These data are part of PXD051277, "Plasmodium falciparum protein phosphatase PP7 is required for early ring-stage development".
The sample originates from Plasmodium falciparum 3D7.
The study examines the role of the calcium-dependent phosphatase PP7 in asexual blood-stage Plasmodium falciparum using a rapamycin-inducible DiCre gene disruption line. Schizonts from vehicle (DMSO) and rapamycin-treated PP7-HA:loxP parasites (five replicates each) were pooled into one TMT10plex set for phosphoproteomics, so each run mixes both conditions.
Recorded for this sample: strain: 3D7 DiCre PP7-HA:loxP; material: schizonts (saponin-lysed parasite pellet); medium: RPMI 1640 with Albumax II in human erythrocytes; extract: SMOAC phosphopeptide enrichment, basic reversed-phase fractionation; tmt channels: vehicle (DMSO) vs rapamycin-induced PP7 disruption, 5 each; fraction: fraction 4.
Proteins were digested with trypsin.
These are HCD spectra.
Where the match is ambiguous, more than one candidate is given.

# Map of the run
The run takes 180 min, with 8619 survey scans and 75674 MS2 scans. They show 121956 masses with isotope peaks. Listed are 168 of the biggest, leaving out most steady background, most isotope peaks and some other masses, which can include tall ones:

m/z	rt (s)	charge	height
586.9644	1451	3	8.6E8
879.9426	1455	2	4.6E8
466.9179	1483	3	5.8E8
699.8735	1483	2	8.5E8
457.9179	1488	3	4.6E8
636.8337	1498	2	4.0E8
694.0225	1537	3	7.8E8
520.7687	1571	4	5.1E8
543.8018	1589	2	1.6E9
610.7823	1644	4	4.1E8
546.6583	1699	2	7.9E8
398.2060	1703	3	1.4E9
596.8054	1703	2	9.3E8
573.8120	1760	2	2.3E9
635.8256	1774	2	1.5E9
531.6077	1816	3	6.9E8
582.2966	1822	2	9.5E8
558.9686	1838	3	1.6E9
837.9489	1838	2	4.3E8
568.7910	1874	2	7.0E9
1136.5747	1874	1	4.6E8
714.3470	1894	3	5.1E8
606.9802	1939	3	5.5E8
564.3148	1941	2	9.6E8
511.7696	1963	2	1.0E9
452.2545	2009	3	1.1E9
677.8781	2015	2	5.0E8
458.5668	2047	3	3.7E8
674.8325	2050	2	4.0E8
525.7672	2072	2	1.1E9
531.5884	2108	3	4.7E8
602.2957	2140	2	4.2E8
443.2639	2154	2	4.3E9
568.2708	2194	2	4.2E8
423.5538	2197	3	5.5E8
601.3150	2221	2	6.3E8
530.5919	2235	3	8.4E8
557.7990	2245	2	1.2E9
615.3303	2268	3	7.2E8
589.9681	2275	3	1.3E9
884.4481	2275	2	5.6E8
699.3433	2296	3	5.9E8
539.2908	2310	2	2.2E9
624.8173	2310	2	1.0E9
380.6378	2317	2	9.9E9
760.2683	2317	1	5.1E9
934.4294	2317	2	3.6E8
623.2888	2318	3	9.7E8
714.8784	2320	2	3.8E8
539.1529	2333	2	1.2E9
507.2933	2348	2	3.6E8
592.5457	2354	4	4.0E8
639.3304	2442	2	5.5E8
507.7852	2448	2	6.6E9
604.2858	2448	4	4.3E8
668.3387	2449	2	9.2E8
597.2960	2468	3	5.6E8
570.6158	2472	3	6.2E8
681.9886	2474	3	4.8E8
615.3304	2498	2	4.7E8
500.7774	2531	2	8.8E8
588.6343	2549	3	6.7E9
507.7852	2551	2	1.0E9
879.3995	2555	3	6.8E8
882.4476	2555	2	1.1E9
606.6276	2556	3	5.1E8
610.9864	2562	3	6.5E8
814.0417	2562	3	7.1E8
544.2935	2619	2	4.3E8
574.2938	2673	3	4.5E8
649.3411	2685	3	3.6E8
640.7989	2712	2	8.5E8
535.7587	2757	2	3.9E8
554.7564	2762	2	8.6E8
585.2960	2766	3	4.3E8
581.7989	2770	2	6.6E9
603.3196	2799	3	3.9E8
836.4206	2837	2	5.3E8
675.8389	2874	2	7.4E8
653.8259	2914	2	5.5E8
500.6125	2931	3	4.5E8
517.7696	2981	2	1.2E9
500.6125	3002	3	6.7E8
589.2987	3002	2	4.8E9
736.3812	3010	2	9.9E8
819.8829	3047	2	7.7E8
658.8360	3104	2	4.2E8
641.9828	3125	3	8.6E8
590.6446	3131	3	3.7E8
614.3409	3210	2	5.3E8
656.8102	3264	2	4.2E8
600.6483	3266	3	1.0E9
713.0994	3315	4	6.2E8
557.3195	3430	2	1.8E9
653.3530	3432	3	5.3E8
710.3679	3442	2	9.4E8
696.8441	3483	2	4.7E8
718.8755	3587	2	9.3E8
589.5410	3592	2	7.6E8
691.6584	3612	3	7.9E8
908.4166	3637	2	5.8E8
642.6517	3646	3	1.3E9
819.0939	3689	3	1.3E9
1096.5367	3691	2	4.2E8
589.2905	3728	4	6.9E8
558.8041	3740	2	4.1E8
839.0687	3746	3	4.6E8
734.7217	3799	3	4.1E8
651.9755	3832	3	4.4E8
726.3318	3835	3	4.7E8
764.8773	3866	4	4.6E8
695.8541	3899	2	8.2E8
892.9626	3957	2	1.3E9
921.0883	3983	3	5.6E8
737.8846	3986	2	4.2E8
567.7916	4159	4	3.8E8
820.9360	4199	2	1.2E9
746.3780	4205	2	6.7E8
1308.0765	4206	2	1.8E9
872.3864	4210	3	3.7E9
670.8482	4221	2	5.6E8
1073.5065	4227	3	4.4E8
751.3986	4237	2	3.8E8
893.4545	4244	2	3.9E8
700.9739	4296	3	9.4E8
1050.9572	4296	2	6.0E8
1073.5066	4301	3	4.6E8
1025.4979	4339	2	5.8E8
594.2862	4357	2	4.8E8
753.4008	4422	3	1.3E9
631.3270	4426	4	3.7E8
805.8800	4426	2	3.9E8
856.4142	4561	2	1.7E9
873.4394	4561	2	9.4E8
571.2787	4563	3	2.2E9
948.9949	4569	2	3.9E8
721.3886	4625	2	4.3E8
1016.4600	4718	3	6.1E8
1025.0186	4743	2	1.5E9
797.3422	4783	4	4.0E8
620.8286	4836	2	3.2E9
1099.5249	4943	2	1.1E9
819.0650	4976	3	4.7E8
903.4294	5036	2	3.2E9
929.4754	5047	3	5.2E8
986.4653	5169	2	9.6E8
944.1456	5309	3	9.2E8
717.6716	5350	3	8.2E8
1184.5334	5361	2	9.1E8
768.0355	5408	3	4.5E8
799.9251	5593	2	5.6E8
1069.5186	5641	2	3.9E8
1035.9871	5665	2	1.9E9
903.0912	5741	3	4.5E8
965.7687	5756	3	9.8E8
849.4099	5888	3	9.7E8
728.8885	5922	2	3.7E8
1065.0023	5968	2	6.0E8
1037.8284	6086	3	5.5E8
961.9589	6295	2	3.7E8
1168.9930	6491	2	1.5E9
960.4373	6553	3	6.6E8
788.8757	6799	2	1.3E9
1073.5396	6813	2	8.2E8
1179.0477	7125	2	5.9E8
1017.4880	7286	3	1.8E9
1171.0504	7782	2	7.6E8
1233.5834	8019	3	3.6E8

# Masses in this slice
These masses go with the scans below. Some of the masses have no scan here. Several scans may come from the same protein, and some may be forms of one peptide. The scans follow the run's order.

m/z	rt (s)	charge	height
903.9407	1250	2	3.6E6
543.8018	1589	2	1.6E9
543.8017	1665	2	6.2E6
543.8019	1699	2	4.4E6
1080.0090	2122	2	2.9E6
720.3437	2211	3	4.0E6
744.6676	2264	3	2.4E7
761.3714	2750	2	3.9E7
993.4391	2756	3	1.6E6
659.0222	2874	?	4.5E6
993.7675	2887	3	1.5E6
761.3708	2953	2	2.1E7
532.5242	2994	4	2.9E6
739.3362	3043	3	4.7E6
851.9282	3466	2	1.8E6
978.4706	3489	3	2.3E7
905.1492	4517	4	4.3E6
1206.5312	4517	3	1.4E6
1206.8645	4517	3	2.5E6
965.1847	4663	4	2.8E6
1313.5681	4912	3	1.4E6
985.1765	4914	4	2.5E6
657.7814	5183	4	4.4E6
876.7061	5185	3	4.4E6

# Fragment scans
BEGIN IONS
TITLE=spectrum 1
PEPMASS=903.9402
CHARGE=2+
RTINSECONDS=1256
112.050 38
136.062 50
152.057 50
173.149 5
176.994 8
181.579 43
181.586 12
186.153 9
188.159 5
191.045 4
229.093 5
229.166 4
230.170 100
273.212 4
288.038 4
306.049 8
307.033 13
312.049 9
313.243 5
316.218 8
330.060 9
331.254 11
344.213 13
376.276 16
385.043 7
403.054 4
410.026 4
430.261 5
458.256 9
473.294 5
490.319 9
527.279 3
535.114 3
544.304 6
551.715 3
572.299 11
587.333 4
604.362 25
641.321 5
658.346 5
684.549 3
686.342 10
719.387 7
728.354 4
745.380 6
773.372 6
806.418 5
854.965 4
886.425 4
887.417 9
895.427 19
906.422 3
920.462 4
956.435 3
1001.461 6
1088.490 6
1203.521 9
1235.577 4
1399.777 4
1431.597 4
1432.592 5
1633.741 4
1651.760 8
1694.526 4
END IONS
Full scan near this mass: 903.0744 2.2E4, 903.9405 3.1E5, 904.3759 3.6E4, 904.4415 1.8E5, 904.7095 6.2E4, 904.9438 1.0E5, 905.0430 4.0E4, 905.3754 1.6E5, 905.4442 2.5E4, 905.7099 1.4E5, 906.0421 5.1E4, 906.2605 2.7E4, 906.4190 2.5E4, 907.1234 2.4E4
Top hit: (tmt)-NNNNSNNSDNNK(tmt) 0.99
Matched peaks:
230.170,whole tag
316.218,a1
344.213,b1
376.276,y1
430.261,a2
458.256,b2
473.294,y2-NH3
490.319,y2
544.304,a3
572.299,b3
587.333,y3-NH3
604.362,y3
658.346,a4
686.342,b4
719.387,y4
745.380,a5
773.372,b5
806.418,y5
887.417,b6
895.427,precursor-NH3 2+
920.462,y6
1001.461,b7
1088.490,b8
1203.521,b9
1235.577,y9
1431.597,b11
1432.592,b11 isotope

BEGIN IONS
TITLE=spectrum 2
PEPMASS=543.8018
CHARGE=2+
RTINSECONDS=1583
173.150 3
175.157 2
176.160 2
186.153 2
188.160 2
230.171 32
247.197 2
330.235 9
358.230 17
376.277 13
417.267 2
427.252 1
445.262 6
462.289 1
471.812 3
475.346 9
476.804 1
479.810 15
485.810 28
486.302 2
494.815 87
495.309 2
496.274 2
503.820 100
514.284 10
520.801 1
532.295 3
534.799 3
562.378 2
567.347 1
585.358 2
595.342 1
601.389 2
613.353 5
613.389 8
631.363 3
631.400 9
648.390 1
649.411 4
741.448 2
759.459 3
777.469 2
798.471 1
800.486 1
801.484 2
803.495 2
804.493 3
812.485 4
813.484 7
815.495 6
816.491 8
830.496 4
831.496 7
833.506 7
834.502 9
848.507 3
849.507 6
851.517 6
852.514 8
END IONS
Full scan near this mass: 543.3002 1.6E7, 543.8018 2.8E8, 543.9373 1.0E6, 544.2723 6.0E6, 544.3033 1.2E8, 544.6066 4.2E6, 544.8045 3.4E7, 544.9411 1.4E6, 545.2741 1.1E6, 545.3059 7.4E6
Top hit: none found

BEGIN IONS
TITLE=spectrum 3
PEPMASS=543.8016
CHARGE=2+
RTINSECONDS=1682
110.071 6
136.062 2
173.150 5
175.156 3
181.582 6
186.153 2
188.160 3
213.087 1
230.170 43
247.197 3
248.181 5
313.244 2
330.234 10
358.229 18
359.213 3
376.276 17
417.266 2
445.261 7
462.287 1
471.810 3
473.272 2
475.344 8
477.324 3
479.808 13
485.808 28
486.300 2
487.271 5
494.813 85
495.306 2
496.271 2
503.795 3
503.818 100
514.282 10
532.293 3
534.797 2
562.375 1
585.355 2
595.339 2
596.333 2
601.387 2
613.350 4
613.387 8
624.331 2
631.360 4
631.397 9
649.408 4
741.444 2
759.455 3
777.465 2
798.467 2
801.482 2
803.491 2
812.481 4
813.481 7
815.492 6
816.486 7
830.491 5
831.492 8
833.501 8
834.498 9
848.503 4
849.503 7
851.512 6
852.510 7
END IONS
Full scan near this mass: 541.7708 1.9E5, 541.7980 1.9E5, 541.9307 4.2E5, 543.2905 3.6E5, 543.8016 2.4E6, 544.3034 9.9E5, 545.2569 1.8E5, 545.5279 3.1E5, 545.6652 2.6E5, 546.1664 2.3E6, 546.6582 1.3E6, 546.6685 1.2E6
Top hit: unknown

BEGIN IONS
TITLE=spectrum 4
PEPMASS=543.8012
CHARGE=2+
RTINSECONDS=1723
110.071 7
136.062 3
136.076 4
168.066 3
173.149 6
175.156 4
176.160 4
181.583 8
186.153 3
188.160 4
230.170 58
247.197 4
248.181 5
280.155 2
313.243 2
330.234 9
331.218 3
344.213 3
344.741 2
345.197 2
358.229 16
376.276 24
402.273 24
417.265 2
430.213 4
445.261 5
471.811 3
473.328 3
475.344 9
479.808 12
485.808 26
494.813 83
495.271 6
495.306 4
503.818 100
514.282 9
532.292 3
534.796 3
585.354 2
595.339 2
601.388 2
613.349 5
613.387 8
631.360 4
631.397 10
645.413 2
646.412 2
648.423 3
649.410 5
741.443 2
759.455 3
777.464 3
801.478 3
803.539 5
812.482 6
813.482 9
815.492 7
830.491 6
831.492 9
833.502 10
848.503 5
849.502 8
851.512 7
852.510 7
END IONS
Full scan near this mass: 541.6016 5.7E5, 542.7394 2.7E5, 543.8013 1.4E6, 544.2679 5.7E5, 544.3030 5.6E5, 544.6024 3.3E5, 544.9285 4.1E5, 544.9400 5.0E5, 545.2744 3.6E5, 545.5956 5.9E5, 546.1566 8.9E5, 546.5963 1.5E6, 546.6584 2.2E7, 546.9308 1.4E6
Top hit: none found

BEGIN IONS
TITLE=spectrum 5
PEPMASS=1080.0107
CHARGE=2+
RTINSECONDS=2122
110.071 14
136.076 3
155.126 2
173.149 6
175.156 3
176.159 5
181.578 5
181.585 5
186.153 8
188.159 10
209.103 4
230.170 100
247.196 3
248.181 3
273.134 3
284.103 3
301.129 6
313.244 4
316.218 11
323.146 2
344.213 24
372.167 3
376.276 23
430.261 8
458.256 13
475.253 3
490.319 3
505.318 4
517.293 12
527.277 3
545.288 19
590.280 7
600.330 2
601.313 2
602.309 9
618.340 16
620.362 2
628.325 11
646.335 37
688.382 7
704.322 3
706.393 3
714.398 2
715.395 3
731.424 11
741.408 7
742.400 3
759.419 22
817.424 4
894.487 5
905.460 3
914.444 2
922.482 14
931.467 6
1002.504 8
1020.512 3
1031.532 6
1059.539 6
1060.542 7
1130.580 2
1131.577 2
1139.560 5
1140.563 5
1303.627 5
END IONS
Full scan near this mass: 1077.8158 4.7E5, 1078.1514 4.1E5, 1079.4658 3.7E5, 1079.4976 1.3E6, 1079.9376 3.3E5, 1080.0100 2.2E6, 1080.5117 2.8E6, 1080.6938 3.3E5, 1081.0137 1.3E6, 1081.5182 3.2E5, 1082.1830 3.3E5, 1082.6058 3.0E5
Top hit: (tmt)-NNSTIYHANES(ph)NEK(tmt) 0.99
Matched peaks:
110.071,Imm-H
136.076,Imm-Y
209.103,HA internal
230.170,whole tag
273.134,YH-CO internal
301.129,YH internal
316.218,a1
323.146,HAN internal
344.213,b1
372.167,YHA internal
376.276,y1
430.261,a2
458.256,b2
505.318,y2
517.293,a3
527.277,b3-H2O
545.288,b3
618.340,a4
628.325,b4-H2O
646.335,b4
688.382,y4-H3PO4
731.424,a5
741.408,b5-H2O
742.400,b5-NH3
759.419,b5
817.424,y5-H3PO4
894.487,a6
905.460,b6-NH3
922.482,b6
931.467,y6-H3PO4
1002.504,y7-H3PO4
1059.539,b7
1060.542,b7 isotope
1130.580,b8
1131.577,b8 isotope
1139.560,y8-H3PO4
1140.563,y8-H3PO4 isotope

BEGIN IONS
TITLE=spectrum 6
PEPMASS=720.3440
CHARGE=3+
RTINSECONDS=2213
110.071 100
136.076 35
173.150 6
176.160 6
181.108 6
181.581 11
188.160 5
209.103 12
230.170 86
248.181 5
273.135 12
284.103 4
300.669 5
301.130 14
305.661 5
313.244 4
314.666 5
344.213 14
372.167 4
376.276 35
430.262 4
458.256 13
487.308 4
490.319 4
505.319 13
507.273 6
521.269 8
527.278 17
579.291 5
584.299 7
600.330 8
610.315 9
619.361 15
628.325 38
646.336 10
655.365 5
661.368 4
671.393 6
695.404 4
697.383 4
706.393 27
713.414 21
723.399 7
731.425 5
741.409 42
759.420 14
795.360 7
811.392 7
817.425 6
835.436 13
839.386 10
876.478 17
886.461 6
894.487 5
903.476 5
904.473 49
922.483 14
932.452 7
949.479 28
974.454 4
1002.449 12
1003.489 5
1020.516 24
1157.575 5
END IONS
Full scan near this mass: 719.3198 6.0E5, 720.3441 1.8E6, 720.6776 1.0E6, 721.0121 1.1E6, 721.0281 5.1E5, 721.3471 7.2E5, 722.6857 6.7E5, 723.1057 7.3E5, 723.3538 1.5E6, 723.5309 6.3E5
Same neutral mass as scan 5, in a different charge state, but 2 min later. A modification may sit on another residue here, which would move the fragments between the two sites. Recurring here: scan 5's b1, b2, y1 and y2.
Top hit: (tmt)-NNS(ph)TIYHANESNEK(tmt) 0.85; (tmt)-NNST(ph)IYHANESNEK(tmt) 0.15
Matched peaks (best match):
110.071,Imm-H
136.076,Imm-Y
181.108,HA-CO internal
209.103,HA internal
230.170,whole tag
273.135,YH-CO internal
301.130,YH internal
344.213,b1
372.167,YHA internal
376.276,y1
430.262,a2
458.256,b2
487.308,y2-H2O
505.319,y2
521.269,b7-H3PO4 2+
527.278,b3-H3PO4
579.291,y8 2+
619.361,y3
628.325,b4-H3PO4
706.393,y4
741.409,b5-H3PO4
811.392,a5
817.425,y5-H2O
835.436,y5
839.386,b5
904.473,b6-H3PO4
932.452,y6-NH3
949.479,y6
974.454,a6
1002.449,b6
1003.489,y7-NH3
1020.516,y7
1157.575,y8

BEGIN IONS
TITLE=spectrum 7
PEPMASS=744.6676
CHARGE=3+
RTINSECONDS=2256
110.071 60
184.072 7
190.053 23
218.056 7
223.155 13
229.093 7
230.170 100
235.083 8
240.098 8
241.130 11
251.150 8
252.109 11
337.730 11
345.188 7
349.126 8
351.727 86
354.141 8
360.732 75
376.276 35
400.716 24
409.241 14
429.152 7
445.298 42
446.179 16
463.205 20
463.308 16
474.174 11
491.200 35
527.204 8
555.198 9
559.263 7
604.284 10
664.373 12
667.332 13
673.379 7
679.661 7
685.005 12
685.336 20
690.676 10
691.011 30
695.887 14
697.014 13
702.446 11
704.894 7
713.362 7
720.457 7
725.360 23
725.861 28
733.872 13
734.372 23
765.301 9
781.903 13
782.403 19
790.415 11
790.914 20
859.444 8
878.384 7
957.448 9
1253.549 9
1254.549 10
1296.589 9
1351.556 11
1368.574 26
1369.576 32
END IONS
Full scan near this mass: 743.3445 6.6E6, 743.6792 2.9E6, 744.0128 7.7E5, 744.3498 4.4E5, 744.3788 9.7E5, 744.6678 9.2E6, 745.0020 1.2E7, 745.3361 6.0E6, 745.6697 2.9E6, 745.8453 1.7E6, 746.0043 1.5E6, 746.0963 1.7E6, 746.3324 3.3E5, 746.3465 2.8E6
Top hit: (ac)-M(ox)NNHIC(cam)AFRDDT(ph)RSK(tmt) 0.75; (ac)-M(ox)NNHIC(cam)AFRDDTRS(ph)K(tmt) 0.20
Matched peaks (best match):
110.071,Imm-H
190.053,b1
223.155,y2-H2O 2+
230.170,whole tag
240.098,b2-CH4SO
351.727,y4-H3PO4 2+
354.141,b3-CH4SO
376.276,y1
400.716,y4 2+
409.241,y5-H3PO4 2+
445.298,y2-H2O
463.308,y2
491.200,b4-CH4SO
527.204,a4
555.198,b4
604.284,b5-CH4SO
667.332,y8 2+
702.446,y4-H3PO4
733.872,y10-H3PO4 2+
734.372,y10-H3PO4 2+ isotope
790.415,y11-H3PO4 2+
790.914,y11-H3PO4 2+ isotope
1253.549,b10-CH4SO
1254.549,b10-CH4SO isotope
1368.574,b11-CH4SO
1369.576,b11-CH4SO isotope

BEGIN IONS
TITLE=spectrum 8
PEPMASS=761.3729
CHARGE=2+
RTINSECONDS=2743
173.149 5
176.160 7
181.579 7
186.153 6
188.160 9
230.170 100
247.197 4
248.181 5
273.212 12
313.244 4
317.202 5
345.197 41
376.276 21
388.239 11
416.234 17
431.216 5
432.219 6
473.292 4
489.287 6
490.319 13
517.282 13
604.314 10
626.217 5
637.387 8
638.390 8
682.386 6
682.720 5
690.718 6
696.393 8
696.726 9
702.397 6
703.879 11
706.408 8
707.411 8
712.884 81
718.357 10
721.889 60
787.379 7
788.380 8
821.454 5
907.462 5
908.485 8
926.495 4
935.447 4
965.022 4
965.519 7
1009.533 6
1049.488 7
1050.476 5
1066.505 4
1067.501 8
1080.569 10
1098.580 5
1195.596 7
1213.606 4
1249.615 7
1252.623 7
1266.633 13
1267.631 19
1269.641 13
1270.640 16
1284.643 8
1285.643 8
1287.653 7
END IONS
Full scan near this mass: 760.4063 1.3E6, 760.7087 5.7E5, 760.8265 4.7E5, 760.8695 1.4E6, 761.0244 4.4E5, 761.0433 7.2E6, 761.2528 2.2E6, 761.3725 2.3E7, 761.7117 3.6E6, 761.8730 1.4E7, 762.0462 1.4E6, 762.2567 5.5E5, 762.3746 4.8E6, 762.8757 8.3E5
Top hit: (tmt)-DATSNS(ph)FNK(tmt) 0.99
Matched peaks:
230.170,whole tag
317.202,a1
345.197,b1
376.276,y1
388.239,a2
416.234,b2
473.292,y2-NH3
489.287,a3
490.319,y2
517.282,b3
604.314,b4
637.387,y3
706.408,y4-H3PO4
718.357,b5
787.379,b6-H3PO4

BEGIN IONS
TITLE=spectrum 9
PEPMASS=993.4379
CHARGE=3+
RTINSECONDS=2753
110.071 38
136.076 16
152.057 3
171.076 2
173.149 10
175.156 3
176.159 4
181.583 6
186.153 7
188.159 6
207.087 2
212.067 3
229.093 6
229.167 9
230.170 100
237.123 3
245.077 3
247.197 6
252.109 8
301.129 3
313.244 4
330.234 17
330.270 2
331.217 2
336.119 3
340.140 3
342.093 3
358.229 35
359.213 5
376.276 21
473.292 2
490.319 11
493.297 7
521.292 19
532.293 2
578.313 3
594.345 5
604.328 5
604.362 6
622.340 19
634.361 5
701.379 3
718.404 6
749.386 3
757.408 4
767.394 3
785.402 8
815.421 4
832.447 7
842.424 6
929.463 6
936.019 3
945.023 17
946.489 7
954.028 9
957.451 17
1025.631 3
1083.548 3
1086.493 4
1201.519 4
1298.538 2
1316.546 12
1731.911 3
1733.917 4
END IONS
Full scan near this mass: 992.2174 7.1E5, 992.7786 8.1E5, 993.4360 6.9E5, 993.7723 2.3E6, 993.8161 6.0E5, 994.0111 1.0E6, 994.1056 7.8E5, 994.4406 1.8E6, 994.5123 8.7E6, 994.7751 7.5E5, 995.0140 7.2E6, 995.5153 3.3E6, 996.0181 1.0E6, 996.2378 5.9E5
Top hit: (tmt)-QYTYGDEDDMNNGYHNNNNNK(tmt) 0.99
Matched peaks:
110.071,Imm-H
136.076,Imm-Y
229.093,NN internal
230.170,whole tag
245.077,DE internal
252.109,HN internal
301.129,YH internal
330.234,a1
336.119,YGD internal
358.229,b1
376.276,y1
473.292,y2-NH3
490.319,y2
493.297,a2
521.292,b2
594.345,a3
604.328,b3-H2O
604.362,y3
622.340,b3
701.379,y4-NH3
718.404,y4
757.408,a4
767.394,b4-H2O
785.402,b4
815.421,y5-NH3
832.447,y5
842.424,b5
929.463,y6-NH3
946.489,y6
957.451,b6
1083.548,y7
1086.493,b7
1201.519,b8
1298.538,b9-H2O
1316.546,b9

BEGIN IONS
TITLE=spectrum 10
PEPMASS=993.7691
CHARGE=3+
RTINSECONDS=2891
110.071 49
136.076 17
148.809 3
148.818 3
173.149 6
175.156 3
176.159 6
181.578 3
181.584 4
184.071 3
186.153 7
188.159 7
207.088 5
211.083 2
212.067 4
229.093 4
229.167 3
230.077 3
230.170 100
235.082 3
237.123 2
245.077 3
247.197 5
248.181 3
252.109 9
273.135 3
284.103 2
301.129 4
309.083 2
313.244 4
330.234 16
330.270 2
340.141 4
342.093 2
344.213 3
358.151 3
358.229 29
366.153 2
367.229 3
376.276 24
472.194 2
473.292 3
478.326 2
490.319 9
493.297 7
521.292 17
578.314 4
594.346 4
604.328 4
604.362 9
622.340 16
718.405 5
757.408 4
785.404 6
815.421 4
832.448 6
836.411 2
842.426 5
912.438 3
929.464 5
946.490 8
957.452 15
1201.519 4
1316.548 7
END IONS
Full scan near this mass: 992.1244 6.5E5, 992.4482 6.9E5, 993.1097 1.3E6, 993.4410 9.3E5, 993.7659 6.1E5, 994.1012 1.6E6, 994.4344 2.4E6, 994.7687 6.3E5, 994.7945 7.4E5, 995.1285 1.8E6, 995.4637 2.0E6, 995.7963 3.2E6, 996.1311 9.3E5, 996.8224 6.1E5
Relative to scan 9, the neutral mass is about 0.99 Da heavier. The peaks in common include that scan's b8, b9, y1, y2, y3, y4, y5 and y6.
Top hit: (tmt)-QYTYGDEDDMNN(deam)GYHNNNNNK(tmt) 0.55; (tmt)-QYTYGDEDDMNNGYHNNNNNK(tmt) selected as M+1 0.25; (tmt)-QYTYGDEDDMN(deam)NGYHNNNNNK(tmt) 0.10
Matched peaks (best match):
110.071,Imm-H
136.076,Imm-Y
229.093,NN internal
230.077,NN(deam) internal
230.170,whole tag
245.077,DE internal
252.109,HN internal
273.135,YH-CO internal
301.129,YH internal
330.234,a1
358.151,GYH internal
358.229,b1
366.153,HNN internal
376.276,y1
472.194,GYHN internal
473.292,y2-NH3
490.319,y2
493.297,a2
521.292,b2
594.346,a3
604.328,b3-H2O
604.362,y3
622.340,b3
718.405,y4
757.408,a4
785.404,b4
815.421,y5-NH3
832.448,y5
842.426,b5
929.464,y6-NH3
946.490,y6
957.452,b6
1201.519,b8
1316.548,b9

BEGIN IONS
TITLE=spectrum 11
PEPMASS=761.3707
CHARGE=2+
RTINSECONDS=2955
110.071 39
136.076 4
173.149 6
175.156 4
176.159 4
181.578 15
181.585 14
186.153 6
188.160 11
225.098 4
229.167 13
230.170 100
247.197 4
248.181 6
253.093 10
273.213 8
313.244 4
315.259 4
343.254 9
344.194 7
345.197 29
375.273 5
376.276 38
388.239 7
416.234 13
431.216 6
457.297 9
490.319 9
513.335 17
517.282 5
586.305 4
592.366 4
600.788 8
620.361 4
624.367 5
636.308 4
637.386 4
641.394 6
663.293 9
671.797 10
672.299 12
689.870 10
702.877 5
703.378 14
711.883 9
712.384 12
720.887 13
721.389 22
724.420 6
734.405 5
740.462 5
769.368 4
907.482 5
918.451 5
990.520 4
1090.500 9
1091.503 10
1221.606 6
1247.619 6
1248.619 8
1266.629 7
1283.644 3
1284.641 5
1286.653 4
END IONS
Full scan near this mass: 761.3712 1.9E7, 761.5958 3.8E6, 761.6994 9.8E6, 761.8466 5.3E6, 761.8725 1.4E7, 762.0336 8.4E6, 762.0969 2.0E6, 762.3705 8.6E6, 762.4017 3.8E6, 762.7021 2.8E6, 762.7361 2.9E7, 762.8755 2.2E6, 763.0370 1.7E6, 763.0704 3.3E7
Same precursor as scan 8, but 4 min later. A modification may sit on another residue here, which would move the fragments between the two sites. Shared peaks include scan 8's b1, b2, b3, y1, y2 and y3.
Top hit: (tmt)-DATS(ph)NSFNK(tmt) 0.95
Matched peaks:
230.170,whole tag
345.197,b1
376.276,y1
388.239,a2
416.234,b2
490.319,y2
517.282,b3
586.305,b4-H3PO4
620.361,y3-NH3
637.386,y3
712.384,precursor-H3PO4 2+
724.420,y4
907.482,y6-H3PO4

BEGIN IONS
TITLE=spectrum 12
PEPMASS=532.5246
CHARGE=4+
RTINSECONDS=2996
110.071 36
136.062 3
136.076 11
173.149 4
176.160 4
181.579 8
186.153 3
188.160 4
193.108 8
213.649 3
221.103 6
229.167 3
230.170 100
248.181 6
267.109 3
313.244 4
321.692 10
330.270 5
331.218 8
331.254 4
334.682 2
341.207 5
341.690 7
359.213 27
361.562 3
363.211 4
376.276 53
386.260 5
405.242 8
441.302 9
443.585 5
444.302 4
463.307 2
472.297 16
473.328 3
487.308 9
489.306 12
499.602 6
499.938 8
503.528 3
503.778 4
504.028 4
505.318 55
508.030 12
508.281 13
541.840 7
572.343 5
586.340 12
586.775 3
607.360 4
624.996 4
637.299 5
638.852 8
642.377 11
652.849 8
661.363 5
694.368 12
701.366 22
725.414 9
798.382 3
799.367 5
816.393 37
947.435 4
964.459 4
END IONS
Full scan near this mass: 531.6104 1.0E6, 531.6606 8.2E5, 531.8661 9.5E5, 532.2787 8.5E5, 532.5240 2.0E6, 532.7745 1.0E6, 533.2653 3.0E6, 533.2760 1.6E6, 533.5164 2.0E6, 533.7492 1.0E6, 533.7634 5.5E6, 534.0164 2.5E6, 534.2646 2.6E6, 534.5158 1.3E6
Top hit: (tmt)-EINDDMK(tmt)T(ph)HEK(tmt) 0.99
Matched peaks:
110.071,Imm-H
230.170,whole tag
267.109,HE internal
321.692,y3 2+
331.218,a1
359.213,b1
363.211,y4-H3PO4 2+
376.276,y1
444.302,a2
472.297,b2
487.308,y2-H2O
489.306,MK(tmt) internal
505.318,y2
508.030,precursor-H3PO4 4+
508.281,precursor-H3PO4 4+ isotope
541.840,y5-H3PO4 2+
586.340,b3
607.360,y6-H3PO4 2+
642.377,y3
652.849,b7 2+
694.368,b8-H3PO4 2+
701.366,b4
725.414,y4-H3PO4
798.382,b5-H2O
799.367,b5-NH3
816.393,b5
947.435,b6

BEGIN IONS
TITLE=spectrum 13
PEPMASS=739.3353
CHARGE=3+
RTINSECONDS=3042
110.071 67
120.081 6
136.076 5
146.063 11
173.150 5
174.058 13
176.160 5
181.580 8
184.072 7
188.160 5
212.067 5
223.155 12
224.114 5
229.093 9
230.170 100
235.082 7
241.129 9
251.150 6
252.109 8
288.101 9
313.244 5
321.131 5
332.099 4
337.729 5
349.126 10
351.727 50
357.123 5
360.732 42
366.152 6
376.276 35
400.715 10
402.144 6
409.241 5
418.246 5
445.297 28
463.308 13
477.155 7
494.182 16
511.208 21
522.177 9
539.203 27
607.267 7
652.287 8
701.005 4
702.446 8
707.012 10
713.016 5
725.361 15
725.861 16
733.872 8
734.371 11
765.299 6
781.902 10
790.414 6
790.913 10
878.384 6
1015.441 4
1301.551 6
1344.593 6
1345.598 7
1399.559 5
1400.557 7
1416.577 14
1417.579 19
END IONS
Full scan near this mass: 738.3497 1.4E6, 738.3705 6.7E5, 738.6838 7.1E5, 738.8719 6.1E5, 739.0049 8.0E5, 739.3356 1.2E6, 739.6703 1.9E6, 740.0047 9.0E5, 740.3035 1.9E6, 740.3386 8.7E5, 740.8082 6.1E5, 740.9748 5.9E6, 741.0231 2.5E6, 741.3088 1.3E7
Top hit: (ac)-MNNHIC(cam)AFRDDT(ph)RSK(tmt) 0.80; (ac)-MNNHIC(cam)AFRDDTRS(ph)K(tmt) 0.20
Matched peaks (best match):
110.071,Imm-H
120.081,Imm-F
146.063,a1
174.058,b1
223.155,y2-H2O 2+
224.114,NH-CO internal
229.093,NN internal
230.170,whole tag
251.150,HI internal
252.109,NH internal
288.101,b2
351.727,y4-H3PO4 2+
366.152,NNH internal
376.276,y1
400.715,y4 2+
402.144,b3
409.241,y5-H3PO4 2+
445.297,y2-H2O
463.308,y2
511.208,a4
522.177,b4-NH3
539.203,b4
652.287,b5
702.446,y4-H3PO4
733.872,y10-H3PO4 2+
734.371,y10-H3PO4 2+ isotope
790.414,y11-H3PO4 2+
790.913,y11-H3PO4 2+ isotope
1301.551,b10
1399.559,b11-NH3
1400.557,b11-NH3 isotope
1416.577,b11
1417.579,b11 isotope

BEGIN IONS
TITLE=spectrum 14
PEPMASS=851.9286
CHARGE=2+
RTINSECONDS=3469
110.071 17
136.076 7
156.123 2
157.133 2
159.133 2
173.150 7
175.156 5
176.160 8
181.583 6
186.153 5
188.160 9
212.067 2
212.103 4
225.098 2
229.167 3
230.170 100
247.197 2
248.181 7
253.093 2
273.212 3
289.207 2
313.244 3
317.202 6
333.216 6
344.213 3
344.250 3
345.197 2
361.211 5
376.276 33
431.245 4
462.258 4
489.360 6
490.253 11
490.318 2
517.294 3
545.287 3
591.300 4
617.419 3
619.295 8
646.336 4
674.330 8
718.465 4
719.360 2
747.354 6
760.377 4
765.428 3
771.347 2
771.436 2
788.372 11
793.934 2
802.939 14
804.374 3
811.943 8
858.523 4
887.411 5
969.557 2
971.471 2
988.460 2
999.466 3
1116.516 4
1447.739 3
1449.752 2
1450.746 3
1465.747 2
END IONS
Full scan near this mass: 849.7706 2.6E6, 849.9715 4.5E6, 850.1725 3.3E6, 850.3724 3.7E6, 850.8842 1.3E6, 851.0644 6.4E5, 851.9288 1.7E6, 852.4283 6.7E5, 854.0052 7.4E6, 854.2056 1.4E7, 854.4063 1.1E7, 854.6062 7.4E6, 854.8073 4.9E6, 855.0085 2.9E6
Top hit: (tmt)-MEEQGT(ph)TQLK(tmt) 0.98
Matched peaks:
230.170,whole tag
333.216,a1
361.211,b1
376.276,y1
462.258,a2
489.360,y2
490.253,b2
591.300,a3
617.419,y3
619.295,b3
718.465,y4
719.360,a4
747.354,b4
802.939,precursor-H3PO4 2+
804.374,b5
858.523,y6-H3PO4
887.411,b6-H3PO4
988.460,b7-H3PO4
1116.516,b8-H3PO4

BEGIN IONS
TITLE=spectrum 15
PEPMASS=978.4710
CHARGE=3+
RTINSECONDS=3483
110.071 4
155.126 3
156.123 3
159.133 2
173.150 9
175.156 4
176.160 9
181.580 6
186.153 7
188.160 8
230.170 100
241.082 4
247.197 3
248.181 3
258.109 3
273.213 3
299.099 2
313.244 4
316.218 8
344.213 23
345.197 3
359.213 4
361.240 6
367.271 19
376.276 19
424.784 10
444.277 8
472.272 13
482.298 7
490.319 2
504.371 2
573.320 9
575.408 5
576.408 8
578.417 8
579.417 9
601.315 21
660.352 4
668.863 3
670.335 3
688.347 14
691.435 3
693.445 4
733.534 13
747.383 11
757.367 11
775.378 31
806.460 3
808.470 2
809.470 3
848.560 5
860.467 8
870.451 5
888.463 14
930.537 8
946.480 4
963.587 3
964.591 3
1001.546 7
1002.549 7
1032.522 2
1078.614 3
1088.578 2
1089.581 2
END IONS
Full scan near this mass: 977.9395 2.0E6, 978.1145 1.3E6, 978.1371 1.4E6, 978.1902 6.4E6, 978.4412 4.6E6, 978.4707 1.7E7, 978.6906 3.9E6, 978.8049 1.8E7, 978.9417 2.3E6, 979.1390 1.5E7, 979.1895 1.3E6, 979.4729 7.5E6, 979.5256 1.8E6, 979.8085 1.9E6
Top hit: (tmt)-NQESSILSNS(ph)NDEQDDDK(tmt)K(tmt) 0.90; (tmt)-NQESSILS(ph)NSNDEQDDDK(tmt)K(tmt) 0.10
Matched peaks (best match):
230.170,whole tag
258.109,QE internal
316.218,a1
344.213,b1
367.271,y2 2+
376.276,y1
424.784,y3 2+
444.277,a2
472.272,b2
482.298,y4 2+
573.320,a3
601.315,b3
660.352,a4
670.335,b4-H2O
688.347,b4
733.534,y2
747.383,a5
757.367,b5-H2O
775.378,b5
848.560,y3
860.467,a6
870.451,b6-H2O
888.463,b6
963.587,y4
964.591,y4 isotope
1001.546,b7
1002.549,b7 isotope
1078.614,y5
1088.578,b8
1089.581,b8 isotope

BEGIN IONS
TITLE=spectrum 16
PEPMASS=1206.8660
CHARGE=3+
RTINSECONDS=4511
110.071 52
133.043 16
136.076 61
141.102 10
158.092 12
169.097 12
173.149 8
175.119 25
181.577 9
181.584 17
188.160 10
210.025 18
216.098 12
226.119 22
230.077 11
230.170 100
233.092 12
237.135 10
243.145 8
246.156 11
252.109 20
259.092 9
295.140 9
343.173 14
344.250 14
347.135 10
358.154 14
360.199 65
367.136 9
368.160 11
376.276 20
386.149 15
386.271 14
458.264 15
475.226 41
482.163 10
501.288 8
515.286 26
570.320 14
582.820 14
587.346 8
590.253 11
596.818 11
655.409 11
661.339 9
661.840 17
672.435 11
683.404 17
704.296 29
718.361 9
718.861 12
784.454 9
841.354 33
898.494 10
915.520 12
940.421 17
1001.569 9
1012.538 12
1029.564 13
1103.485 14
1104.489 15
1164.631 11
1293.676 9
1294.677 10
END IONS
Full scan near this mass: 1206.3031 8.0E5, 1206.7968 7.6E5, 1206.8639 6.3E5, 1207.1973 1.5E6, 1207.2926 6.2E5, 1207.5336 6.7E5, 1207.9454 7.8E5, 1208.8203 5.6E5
Top hit: (tmt)-RNSLTNNYENTNYS(ph)YEEIYVHNDDNAR selected as M+1 0.40; (tmt)-RNSLTNNYENT(ph)NYSYEEIYVHNDDNAR selected as M+1 0.25; (tmt)-RNSLTNNYENTNYSY(ph)EEIYVHNDDNAR selected as M+1 0.15; (tmt)-RNSLTNNYENTNY(ph)SYEEIYVHNDDNAR selected as M+1 0.15
Matched peaks (best match):
110.071,Imm-H
136.076,Imm-Y
158.092,y1-NH3
175.119,y1
216.098,TN internal
230.077,ND internal
230.170,whole tag
237.135,VH internal
246.156,y2
252.109,HN internal
259.092,EE internal
343.173,y3-NH3
360.199,y3
367.136,HND internal
386.271,b1
458.264,b6 2+
475.226,y4
482.163,HNDD internal
515.286,b7 2+
570.320,b3-NH3
587.346,b3
590.253,y5
596.818,b8 2+
661.339,b9 2+
661.840,b9 2+ isotope
683.404,b4-NH3
704.296,y6
718.361,b10 2+
718.861,b10 2+ isotope
784.454,b5-NH3
841.354,y7
898.494,b6-NH3
915.520,b6
940.421,y8
1001.569,a7
1012.538,b7-NH3
1029.564,b7
1103.485,y9
1104.489,y9 isotope

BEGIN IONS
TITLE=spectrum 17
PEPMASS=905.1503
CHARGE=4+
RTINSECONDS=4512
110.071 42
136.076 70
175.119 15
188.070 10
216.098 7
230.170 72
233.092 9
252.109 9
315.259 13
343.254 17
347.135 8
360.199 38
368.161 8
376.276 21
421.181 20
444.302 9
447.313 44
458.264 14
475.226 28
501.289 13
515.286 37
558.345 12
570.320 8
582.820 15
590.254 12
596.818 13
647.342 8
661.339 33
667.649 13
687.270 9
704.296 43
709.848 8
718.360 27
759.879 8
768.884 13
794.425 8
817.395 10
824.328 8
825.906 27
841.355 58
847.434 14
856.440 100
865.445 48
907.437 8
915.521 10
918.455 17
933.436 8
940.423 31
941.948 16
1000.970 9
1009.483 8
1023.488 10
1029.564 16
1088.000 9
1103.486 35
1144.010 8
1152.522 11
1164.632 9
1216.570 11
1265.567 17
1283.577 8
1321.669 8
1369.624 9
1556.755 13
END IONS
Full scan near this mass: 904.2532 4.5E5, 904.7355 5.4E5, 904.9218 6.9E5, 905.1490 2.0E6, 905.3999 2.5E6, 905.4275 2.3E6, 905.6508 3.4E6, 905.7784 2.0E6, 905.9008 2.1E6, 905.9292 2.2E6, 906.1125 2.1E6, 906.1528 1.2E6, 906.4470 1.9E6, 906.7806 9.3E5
Top hit: (tmt)-RNSLTNNYENTNYS(ph)YEEIYVHNDDNAR 0.98
Matched peaks:
110.071,Imm-H
136.076,Imm-Y
175.119,y1
216.098,TN internal
230.170,whole tag
252.109,HN internal
360.199,y3
421.181,y7 2+
458.264,b6 2+
475.226,y4
515.286,b7 2+
570.320,b3-NH3
590.254,y5
596.818,b8 2+
661.339,b9 2+
687.270,y6-NH3
704.296,y6
709.848,b10-NH3 2+
718.360,b10 2+
759.879,b11-H2O 2+
768.884,b11 2+
817.395,b12-NH3 2+
824.328,y7-NH3
825.906,b12 2+
841.355,y7
907.437,b13 2+
915.521,b6
940.423,y8
941.948,b14-H3PO4 2+
1023.488,b15-H3PO4 2+
1029.564,b7
1088.000,b16-H3PO4 2+
1103.486,y9
1152.522,b17-H3PO4 2+
1216.570,y10
1321.669,b9

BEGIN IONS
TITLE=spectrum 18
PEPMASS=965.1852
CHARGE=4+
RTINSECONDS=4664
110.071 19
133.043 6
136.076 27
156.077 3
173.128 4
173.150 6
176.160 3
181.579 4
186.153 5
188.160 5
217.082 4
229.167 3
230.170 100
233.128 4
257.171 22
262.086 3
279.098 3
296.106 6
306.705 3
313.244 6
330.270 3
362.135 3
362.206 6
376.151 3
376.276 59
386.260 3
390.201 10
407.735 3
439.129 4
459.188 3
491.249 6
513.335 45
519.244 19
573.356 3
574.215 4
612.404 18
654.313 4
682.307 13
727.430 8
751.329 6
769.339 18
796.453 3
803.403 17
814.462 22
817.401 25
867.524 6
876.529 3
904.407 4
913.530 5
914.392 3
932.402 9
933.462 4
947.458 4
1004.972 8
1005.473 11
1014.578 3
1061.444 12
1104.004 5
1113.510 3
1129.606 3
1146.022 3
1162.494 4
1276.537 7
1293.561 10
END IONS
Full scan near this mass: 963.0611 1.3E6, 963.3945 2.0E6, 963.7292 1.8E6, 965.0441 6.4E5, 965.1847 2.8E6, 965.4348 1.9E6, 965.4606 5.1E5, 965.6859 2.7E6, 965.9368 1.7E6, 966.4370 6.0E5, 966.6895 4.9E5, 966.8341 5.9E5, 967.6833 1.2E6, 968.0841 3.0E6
Top hit: (tmt)-C(cam)EYSYETNK(tmt)PYDT(ph)DTC(cam)YDTVSDVHK(tmt) 0.60; (tmt)-C(cam)EYSYETNK(tmt)PYDTDT(ph)C(cam)YDTVSDVHK(tmt) 0.20; (tmt)-C(cam)EYSYETNK(tmt)PYDTDTC(cam)Y(ph)DTVSDVHK(tmt) 0.15
Matched peaks (best match):
110.071,Imm-H
133.043,Imm-C(cam)
136.076,Imm-Y
217.082,DT internal
230.170,whole tag
257.171,y2 2+
262.086,TC(cam) internal
279.098,YD internal
306.705,y3 2+
362.206,a1
376.151,PYD internal
376.276,y1
390.201,b1
407.735,y5 2+
439.129,C(cam)YD internal
491.249,a2
513.335,y2
519.244,b2
573.356,TNK(tmt) internal
612.404,y3
654.313,a3
682.307,b3
727.430,y4
751.329,b4-H2O
769.339,b4
796.453,y5-H2O
814.462,y5
817.401,b9 2+
904.407,a5
913.530,y6
914.392,b5-H2O
932.402,b5
947.458,b11 2+
1004.972,b12 2+
1005.473,b12 2+ isotope
1014.578,y7
1061.444,b6
1104.004,b14-H3PO4 2+
1129.606,y8
1162.494,b7
1276.537,b8

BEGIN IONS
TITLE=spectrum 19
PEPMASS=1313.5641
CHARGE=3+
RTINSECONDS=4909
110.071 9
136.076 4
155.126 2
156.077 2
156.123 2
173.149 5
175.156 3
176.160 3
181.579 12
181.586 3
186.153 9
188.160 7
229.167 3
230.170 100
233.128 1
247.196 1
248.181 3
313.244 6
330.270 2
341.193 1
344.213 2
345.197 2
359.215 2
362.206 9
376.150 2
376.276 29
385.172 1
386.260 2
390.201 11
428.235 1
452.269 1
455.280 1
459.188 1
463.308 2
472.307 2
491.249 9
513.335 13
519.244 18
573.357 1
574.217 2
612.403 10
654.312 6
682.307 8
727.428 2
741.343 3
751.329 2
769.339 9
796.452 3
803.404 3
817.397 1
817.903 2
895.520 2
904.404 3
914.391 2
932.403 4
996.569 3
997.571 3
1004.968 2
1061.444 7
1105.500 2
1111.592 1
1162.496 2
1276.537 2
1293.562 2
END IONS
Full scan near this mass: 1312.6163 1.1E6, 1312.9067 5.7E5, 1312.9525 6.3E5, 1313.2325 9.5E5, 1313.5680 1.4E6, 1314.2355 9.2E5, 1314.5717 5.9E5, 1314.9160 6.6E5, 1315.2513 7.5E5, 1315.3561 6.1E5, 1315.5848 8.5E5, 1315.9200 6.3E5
Top hit: (tmt)-C(cam)EYSYETNK(tmt)PYDTDT(ph)C(cam)YDTVS(ph)DVHK(tmt) selected as M+1 0.35; (tmt)-C(cam)EYSYETNK(tmt)PYDT(ph)DTC(cam)YDTVS(ph)DVHK(tmt) selected as M+1 0.30; (tmt)-C(cam)EYSYETNK(tmt)PYDTDTC(cam)Y(ph)DTVS(ph)DVHK(tmt) selected as M+1 0.25; (tmt)-C(cam)EYSYETNK(tmt)PY(ph)DTDTC(cam)YDTVS(ph)DVHK(tmt) selected as M+1 0.05
Matched peaks (best match):
110.071,Imm-H
136.076,Imm-Y
230.170,whole tag
362.206,a1
376.150,PYD internal
376.276,y1
390.201,b1
472.307,NK(tmt) internal
491.249,a2
513.335,y2
519.244,b2
573.357,TNK(tmt) internal
612.403,y3
654.312,a3
682.307,b3
727.428,y4
741.343,a4
751.329,b4-H2O
769.339,b4
796.452,y5-H3PO4
817.397,b9 2+
817.903,b9 2+ isotope
895.520,y6-H3PO4
904.404,a5
914.391,b5-H2O
932.403,b5
996.569,y7-H3PO4
997.571,y7-H3PO4 isotope
1004.968,b12 2+
1061.444,b6
1111.592,y8-H3PO4
1162.496,b7
1276.537,b8

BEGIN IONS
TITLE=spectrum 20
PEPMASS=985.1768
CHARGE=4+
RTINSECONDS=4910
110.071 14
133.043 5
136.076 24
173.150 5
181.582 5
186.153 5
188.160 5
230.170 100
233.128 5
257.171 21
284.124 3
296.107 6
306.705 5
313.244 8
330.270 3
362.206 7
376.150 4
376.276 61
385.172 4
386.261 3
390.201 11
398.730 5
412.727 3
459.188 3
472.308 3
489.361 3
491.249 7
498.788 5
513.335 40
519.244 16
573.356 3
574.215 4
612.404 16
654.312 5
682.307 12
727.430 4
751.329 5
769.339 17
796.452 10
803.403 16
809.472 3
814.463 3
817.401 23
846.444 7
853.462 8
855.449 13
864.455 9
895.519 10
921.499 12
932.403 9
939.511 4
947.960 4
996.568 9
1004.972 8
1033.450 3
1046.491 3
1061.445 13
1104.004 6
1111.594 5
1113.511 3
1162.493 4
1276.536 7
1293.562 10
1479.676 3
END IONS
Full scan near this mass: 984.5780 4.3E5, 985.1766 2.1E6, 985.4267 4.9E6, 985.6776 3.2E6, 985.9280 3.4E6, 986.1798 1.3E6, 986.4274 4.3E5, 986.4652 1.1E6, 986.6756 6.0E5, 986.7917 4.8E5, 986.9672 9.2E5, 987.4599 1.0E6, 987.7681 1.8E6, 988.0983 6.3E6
Top hit: (tmt)-C(cam)EYSYETNK(tmt)PYDT(ph)DTC(cam)YDTVS(ph)DVHK(tmt) 0.85; (tmt)-C(cam)EYSYETNK(tmt)PYDTDT(ph)C(cam)YDTVS(ph)DVHK(tmt) 0.05
Matched peaks (best match):
110.071,Imm-H
133.043,Imm-C(cam)
136.076,Imm-Y
230.170,whole tag
257.171,y2 2+
306.705,y3 2+
362.206,a1
376.150,PYD internal
376.276,y1
390.201,b1
398.730,y5-H3PO4 2+
472.308,NK(tmt) internal
491.249,a2
498.788,y7-H3PO4 2+
513.335,y2
519.244,b2
573.356,TNK(tmt) internal
612.404,y3
654.312,a3
682.307,b3
727.430,y4
751.329,b4-H2O
769.339,b4
796.452,y5-H3PO4
817.401,b9 2+
895.519,y6-H3PO4
932.403,b5
996.568,y7-H3PO4
1004.972,b12 2+
1033.450,a6
1046.491,b13-H3PO4 2+
1061.445,b6
1104.004,b14-H3PO4 2+
1111.594,y8-H3PO4
1162.493,b7
1276.536,b8

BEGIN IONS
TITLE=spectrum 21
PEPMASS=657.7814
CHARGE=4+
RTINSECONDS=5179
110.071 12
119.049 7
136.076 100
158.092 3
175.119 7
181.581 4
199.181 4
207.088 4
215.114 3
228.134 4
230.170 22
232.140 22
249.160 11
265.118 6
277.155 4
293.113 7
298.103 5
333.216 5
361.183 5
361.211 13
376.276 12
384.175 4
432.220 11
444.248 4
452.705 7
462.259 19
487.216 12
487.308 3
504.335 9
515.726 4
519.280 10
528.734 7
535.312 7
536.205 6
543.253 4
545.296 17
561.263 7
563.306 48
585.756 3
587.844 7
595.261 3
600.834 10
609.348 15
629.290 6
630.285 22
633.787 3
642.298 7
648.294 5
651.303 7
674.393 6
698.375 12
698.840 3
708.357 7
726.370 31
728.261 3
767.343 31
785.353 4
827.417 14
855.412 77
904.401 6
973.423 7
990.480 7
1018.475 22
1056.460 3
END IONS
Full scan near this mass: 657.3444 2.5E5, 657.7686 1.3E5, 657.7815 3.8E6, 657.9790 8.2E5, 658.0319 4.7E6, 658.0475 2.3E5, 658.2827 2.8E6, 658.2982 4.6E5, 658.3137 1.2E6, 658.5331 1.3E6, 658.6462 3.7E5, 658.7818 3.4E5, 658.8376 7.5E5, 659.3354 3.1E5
Top hit: (tmt)-MTTYEYILNTS(ph)HHS(ph)EAEGR 0.90; (tmt)-MTTYEYILNT(ph)SHHS(ph)EAEGR 0.05
Matched peaks (best match):
110.071,Imm-H
136.076,Imm-Y
158.092,y1-NH3
175.119,y1
215.114,y2-NH3
228.134,LN internal
230.170,whole tag
232.140,y2
249.160,YI-CO internal
265.118,TY internal
277.155,YI internal
293.113,YE internal
333.216,a1
361.183,y3
361.211,b1
384.175,y7-H3PO4 2+
432.220,y4
444.248,b2-H2O
452.705,y8-H3PO4 2+
462.259,b2
519.280,EYIL internal
535.312,a3
536.205,y9-H3PO4 2+
543.253,y5-H2O
545.296,b3-H2O
561.263,y5
563.306,b3
630.285,y6-H3PO4
698.375,a4
708.357,b4-H2O
726.370,b4
728.261,y6
767.343,y7-H3PO4
827.417,a5
855.412,b5
904.401,y8-H3PO4
990.480,a6
1018.475,b6

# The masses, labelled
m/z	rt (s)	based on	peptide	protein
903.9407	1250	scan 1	(tmt)-NNNNSNNSDNNK(tmt)	Peptidase, putative (O97289)
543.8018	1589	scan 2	unlabelled	-
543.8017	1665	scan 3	unlabelled	-
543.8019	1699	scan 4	unlabelled	-
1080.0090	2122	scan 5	(tmt)-NNSTIYHANES(ph)NEK(tmt)	Peptidase, putative (O97289)
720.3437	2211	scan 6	(tmt)-NNS(ph)TIYHANESNEK(tmt) (site uncertain)	Peptidase, putative (O97289)
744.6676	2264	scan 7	(ac)-M(ox)NNHIC(cam)AFRDDT(ph)RSK(tmt) (site uncertain)	Palmitoyltransferase (Q8IIF7)
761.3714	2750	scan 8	(tmt)-DATSNS(ph)FNK(tmt)	Ubiquitin carboxyl-terminal hydrolase, putative (Q8IBJ1)
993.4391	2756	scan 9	(tmt)-QYTYGDEDDMNNGYHNNNNNK(tmt)	Peptidase, putative (O97289)
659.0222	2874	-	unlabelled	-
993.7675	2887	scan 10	(tmt)-QYTYGDEDDMNN(deam)GYHNNNNNK(tmt) (uncertain)	Peptidase, putative (O97289)
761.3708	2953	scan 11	(tmt)-DATS(ph)NSFNK(tmt)	Ubiquitin carboxyl-terminal hydrolase, putative (Q8IBJ1)
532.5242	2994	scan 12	(tmt)-EINDDMK(tmt)T(ph)HEK(tmt)	Ubiquitin carboxyl-terminal hydrolase, putative (Q8IBJ1)
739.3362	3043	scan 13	(ac)-MNNHIC(cam)AFRDDT(ph)RSK(tmt) (site uncertain)	Palmitoyltransferase (Q8IIF7)
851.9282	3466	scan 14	(tmt)-MEEQGT(ph)TQLK(tmt)	Ubiquitin carboxyl-terminal hydrolase, putative (Q8IBJ1)
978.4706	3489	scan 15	(tmt)-NQESSILSNS(ph)NDEQDDDK(tmt)K(tmt) (site uncertain)	Ubiquitin carboxyl-terminal hydrolase, putative (Q8IBJ1)
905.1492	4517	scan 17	(tmt)-RNSLTNNYENTNYS(ph)YEEIYVHNDDNAR	Peptidase, putative (O97289)
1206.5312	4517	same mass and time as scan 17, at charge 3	(tmt)-RNSLTNNYENTNYS(ph)YEEIYVHNDDNAR	Peptidase, putative (O97289)
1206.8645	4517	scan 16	(tmt)-RNSLTNNYENTNYS(ph)YEEIYVHNDDNAR selected as M+1 (site uncertain)	Peptidase, putative (O97289)
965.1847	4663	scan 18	(tmt)-C(cam)EYSYETNK(tmt)PYDT(ph)DTC(cam)YDTVSDVHK(tmt) (site uncertain)	Peptidase, putative (O97289)
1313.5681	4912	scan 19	(tmt)-C(cam)EYSYETNK(tmt)PYDTDT(ph)C(cam)YDTVS(ph)DVHK(tmt) selected as M+1 (site uncertain)	Peptidase, putative (O97289)
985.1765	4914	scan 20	(tmt)-C(cam)EYSYETNK(tmt)PYDT(ph)DTC(cam)YDTVS(ph)DVHK(tmt) (site uncertain)	Peptidase, putative (O97289)
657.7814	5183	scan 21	(tmt)-MTTYEYILNTS(ph)HHS(ph)EAEGR (site uncertain)	Palmitoyltransferase (Q8IIF7)
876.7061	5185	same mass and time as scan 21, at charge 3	(tmt)-MTTYEYILNTS(ph)HHS(ph)EAEGR (site uncertain)	Palmitoyltransferase (Q8IIF7)

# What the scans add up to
- Scans 1, 5, 6, 9, 10, 16, 17, 18, 19 and 20: 5 peptides of Peptidase, putative (PF3D7_0321500, O97289). These scans cover residues 287-298, 444-484 and 506-551 of its 1074 residues.
- Scans 7, 13 and 21: 2 peptides of Palmitoyltransferase (PF3D7_1121000, Q8IIF7). These scans cover residues 1-15 and 233-251 of its 293 residues.
- Scans 8, 11, 12, 14 and 15: 4 peptides of Ubiquitin carboxyl-terminal hydrolase, putative (PF3D7_0726500, Q8IBJ1). These scans cover residues 2438-2456, 2502-2510, 2666-2675 and 2954-2964 of its 3183 residues.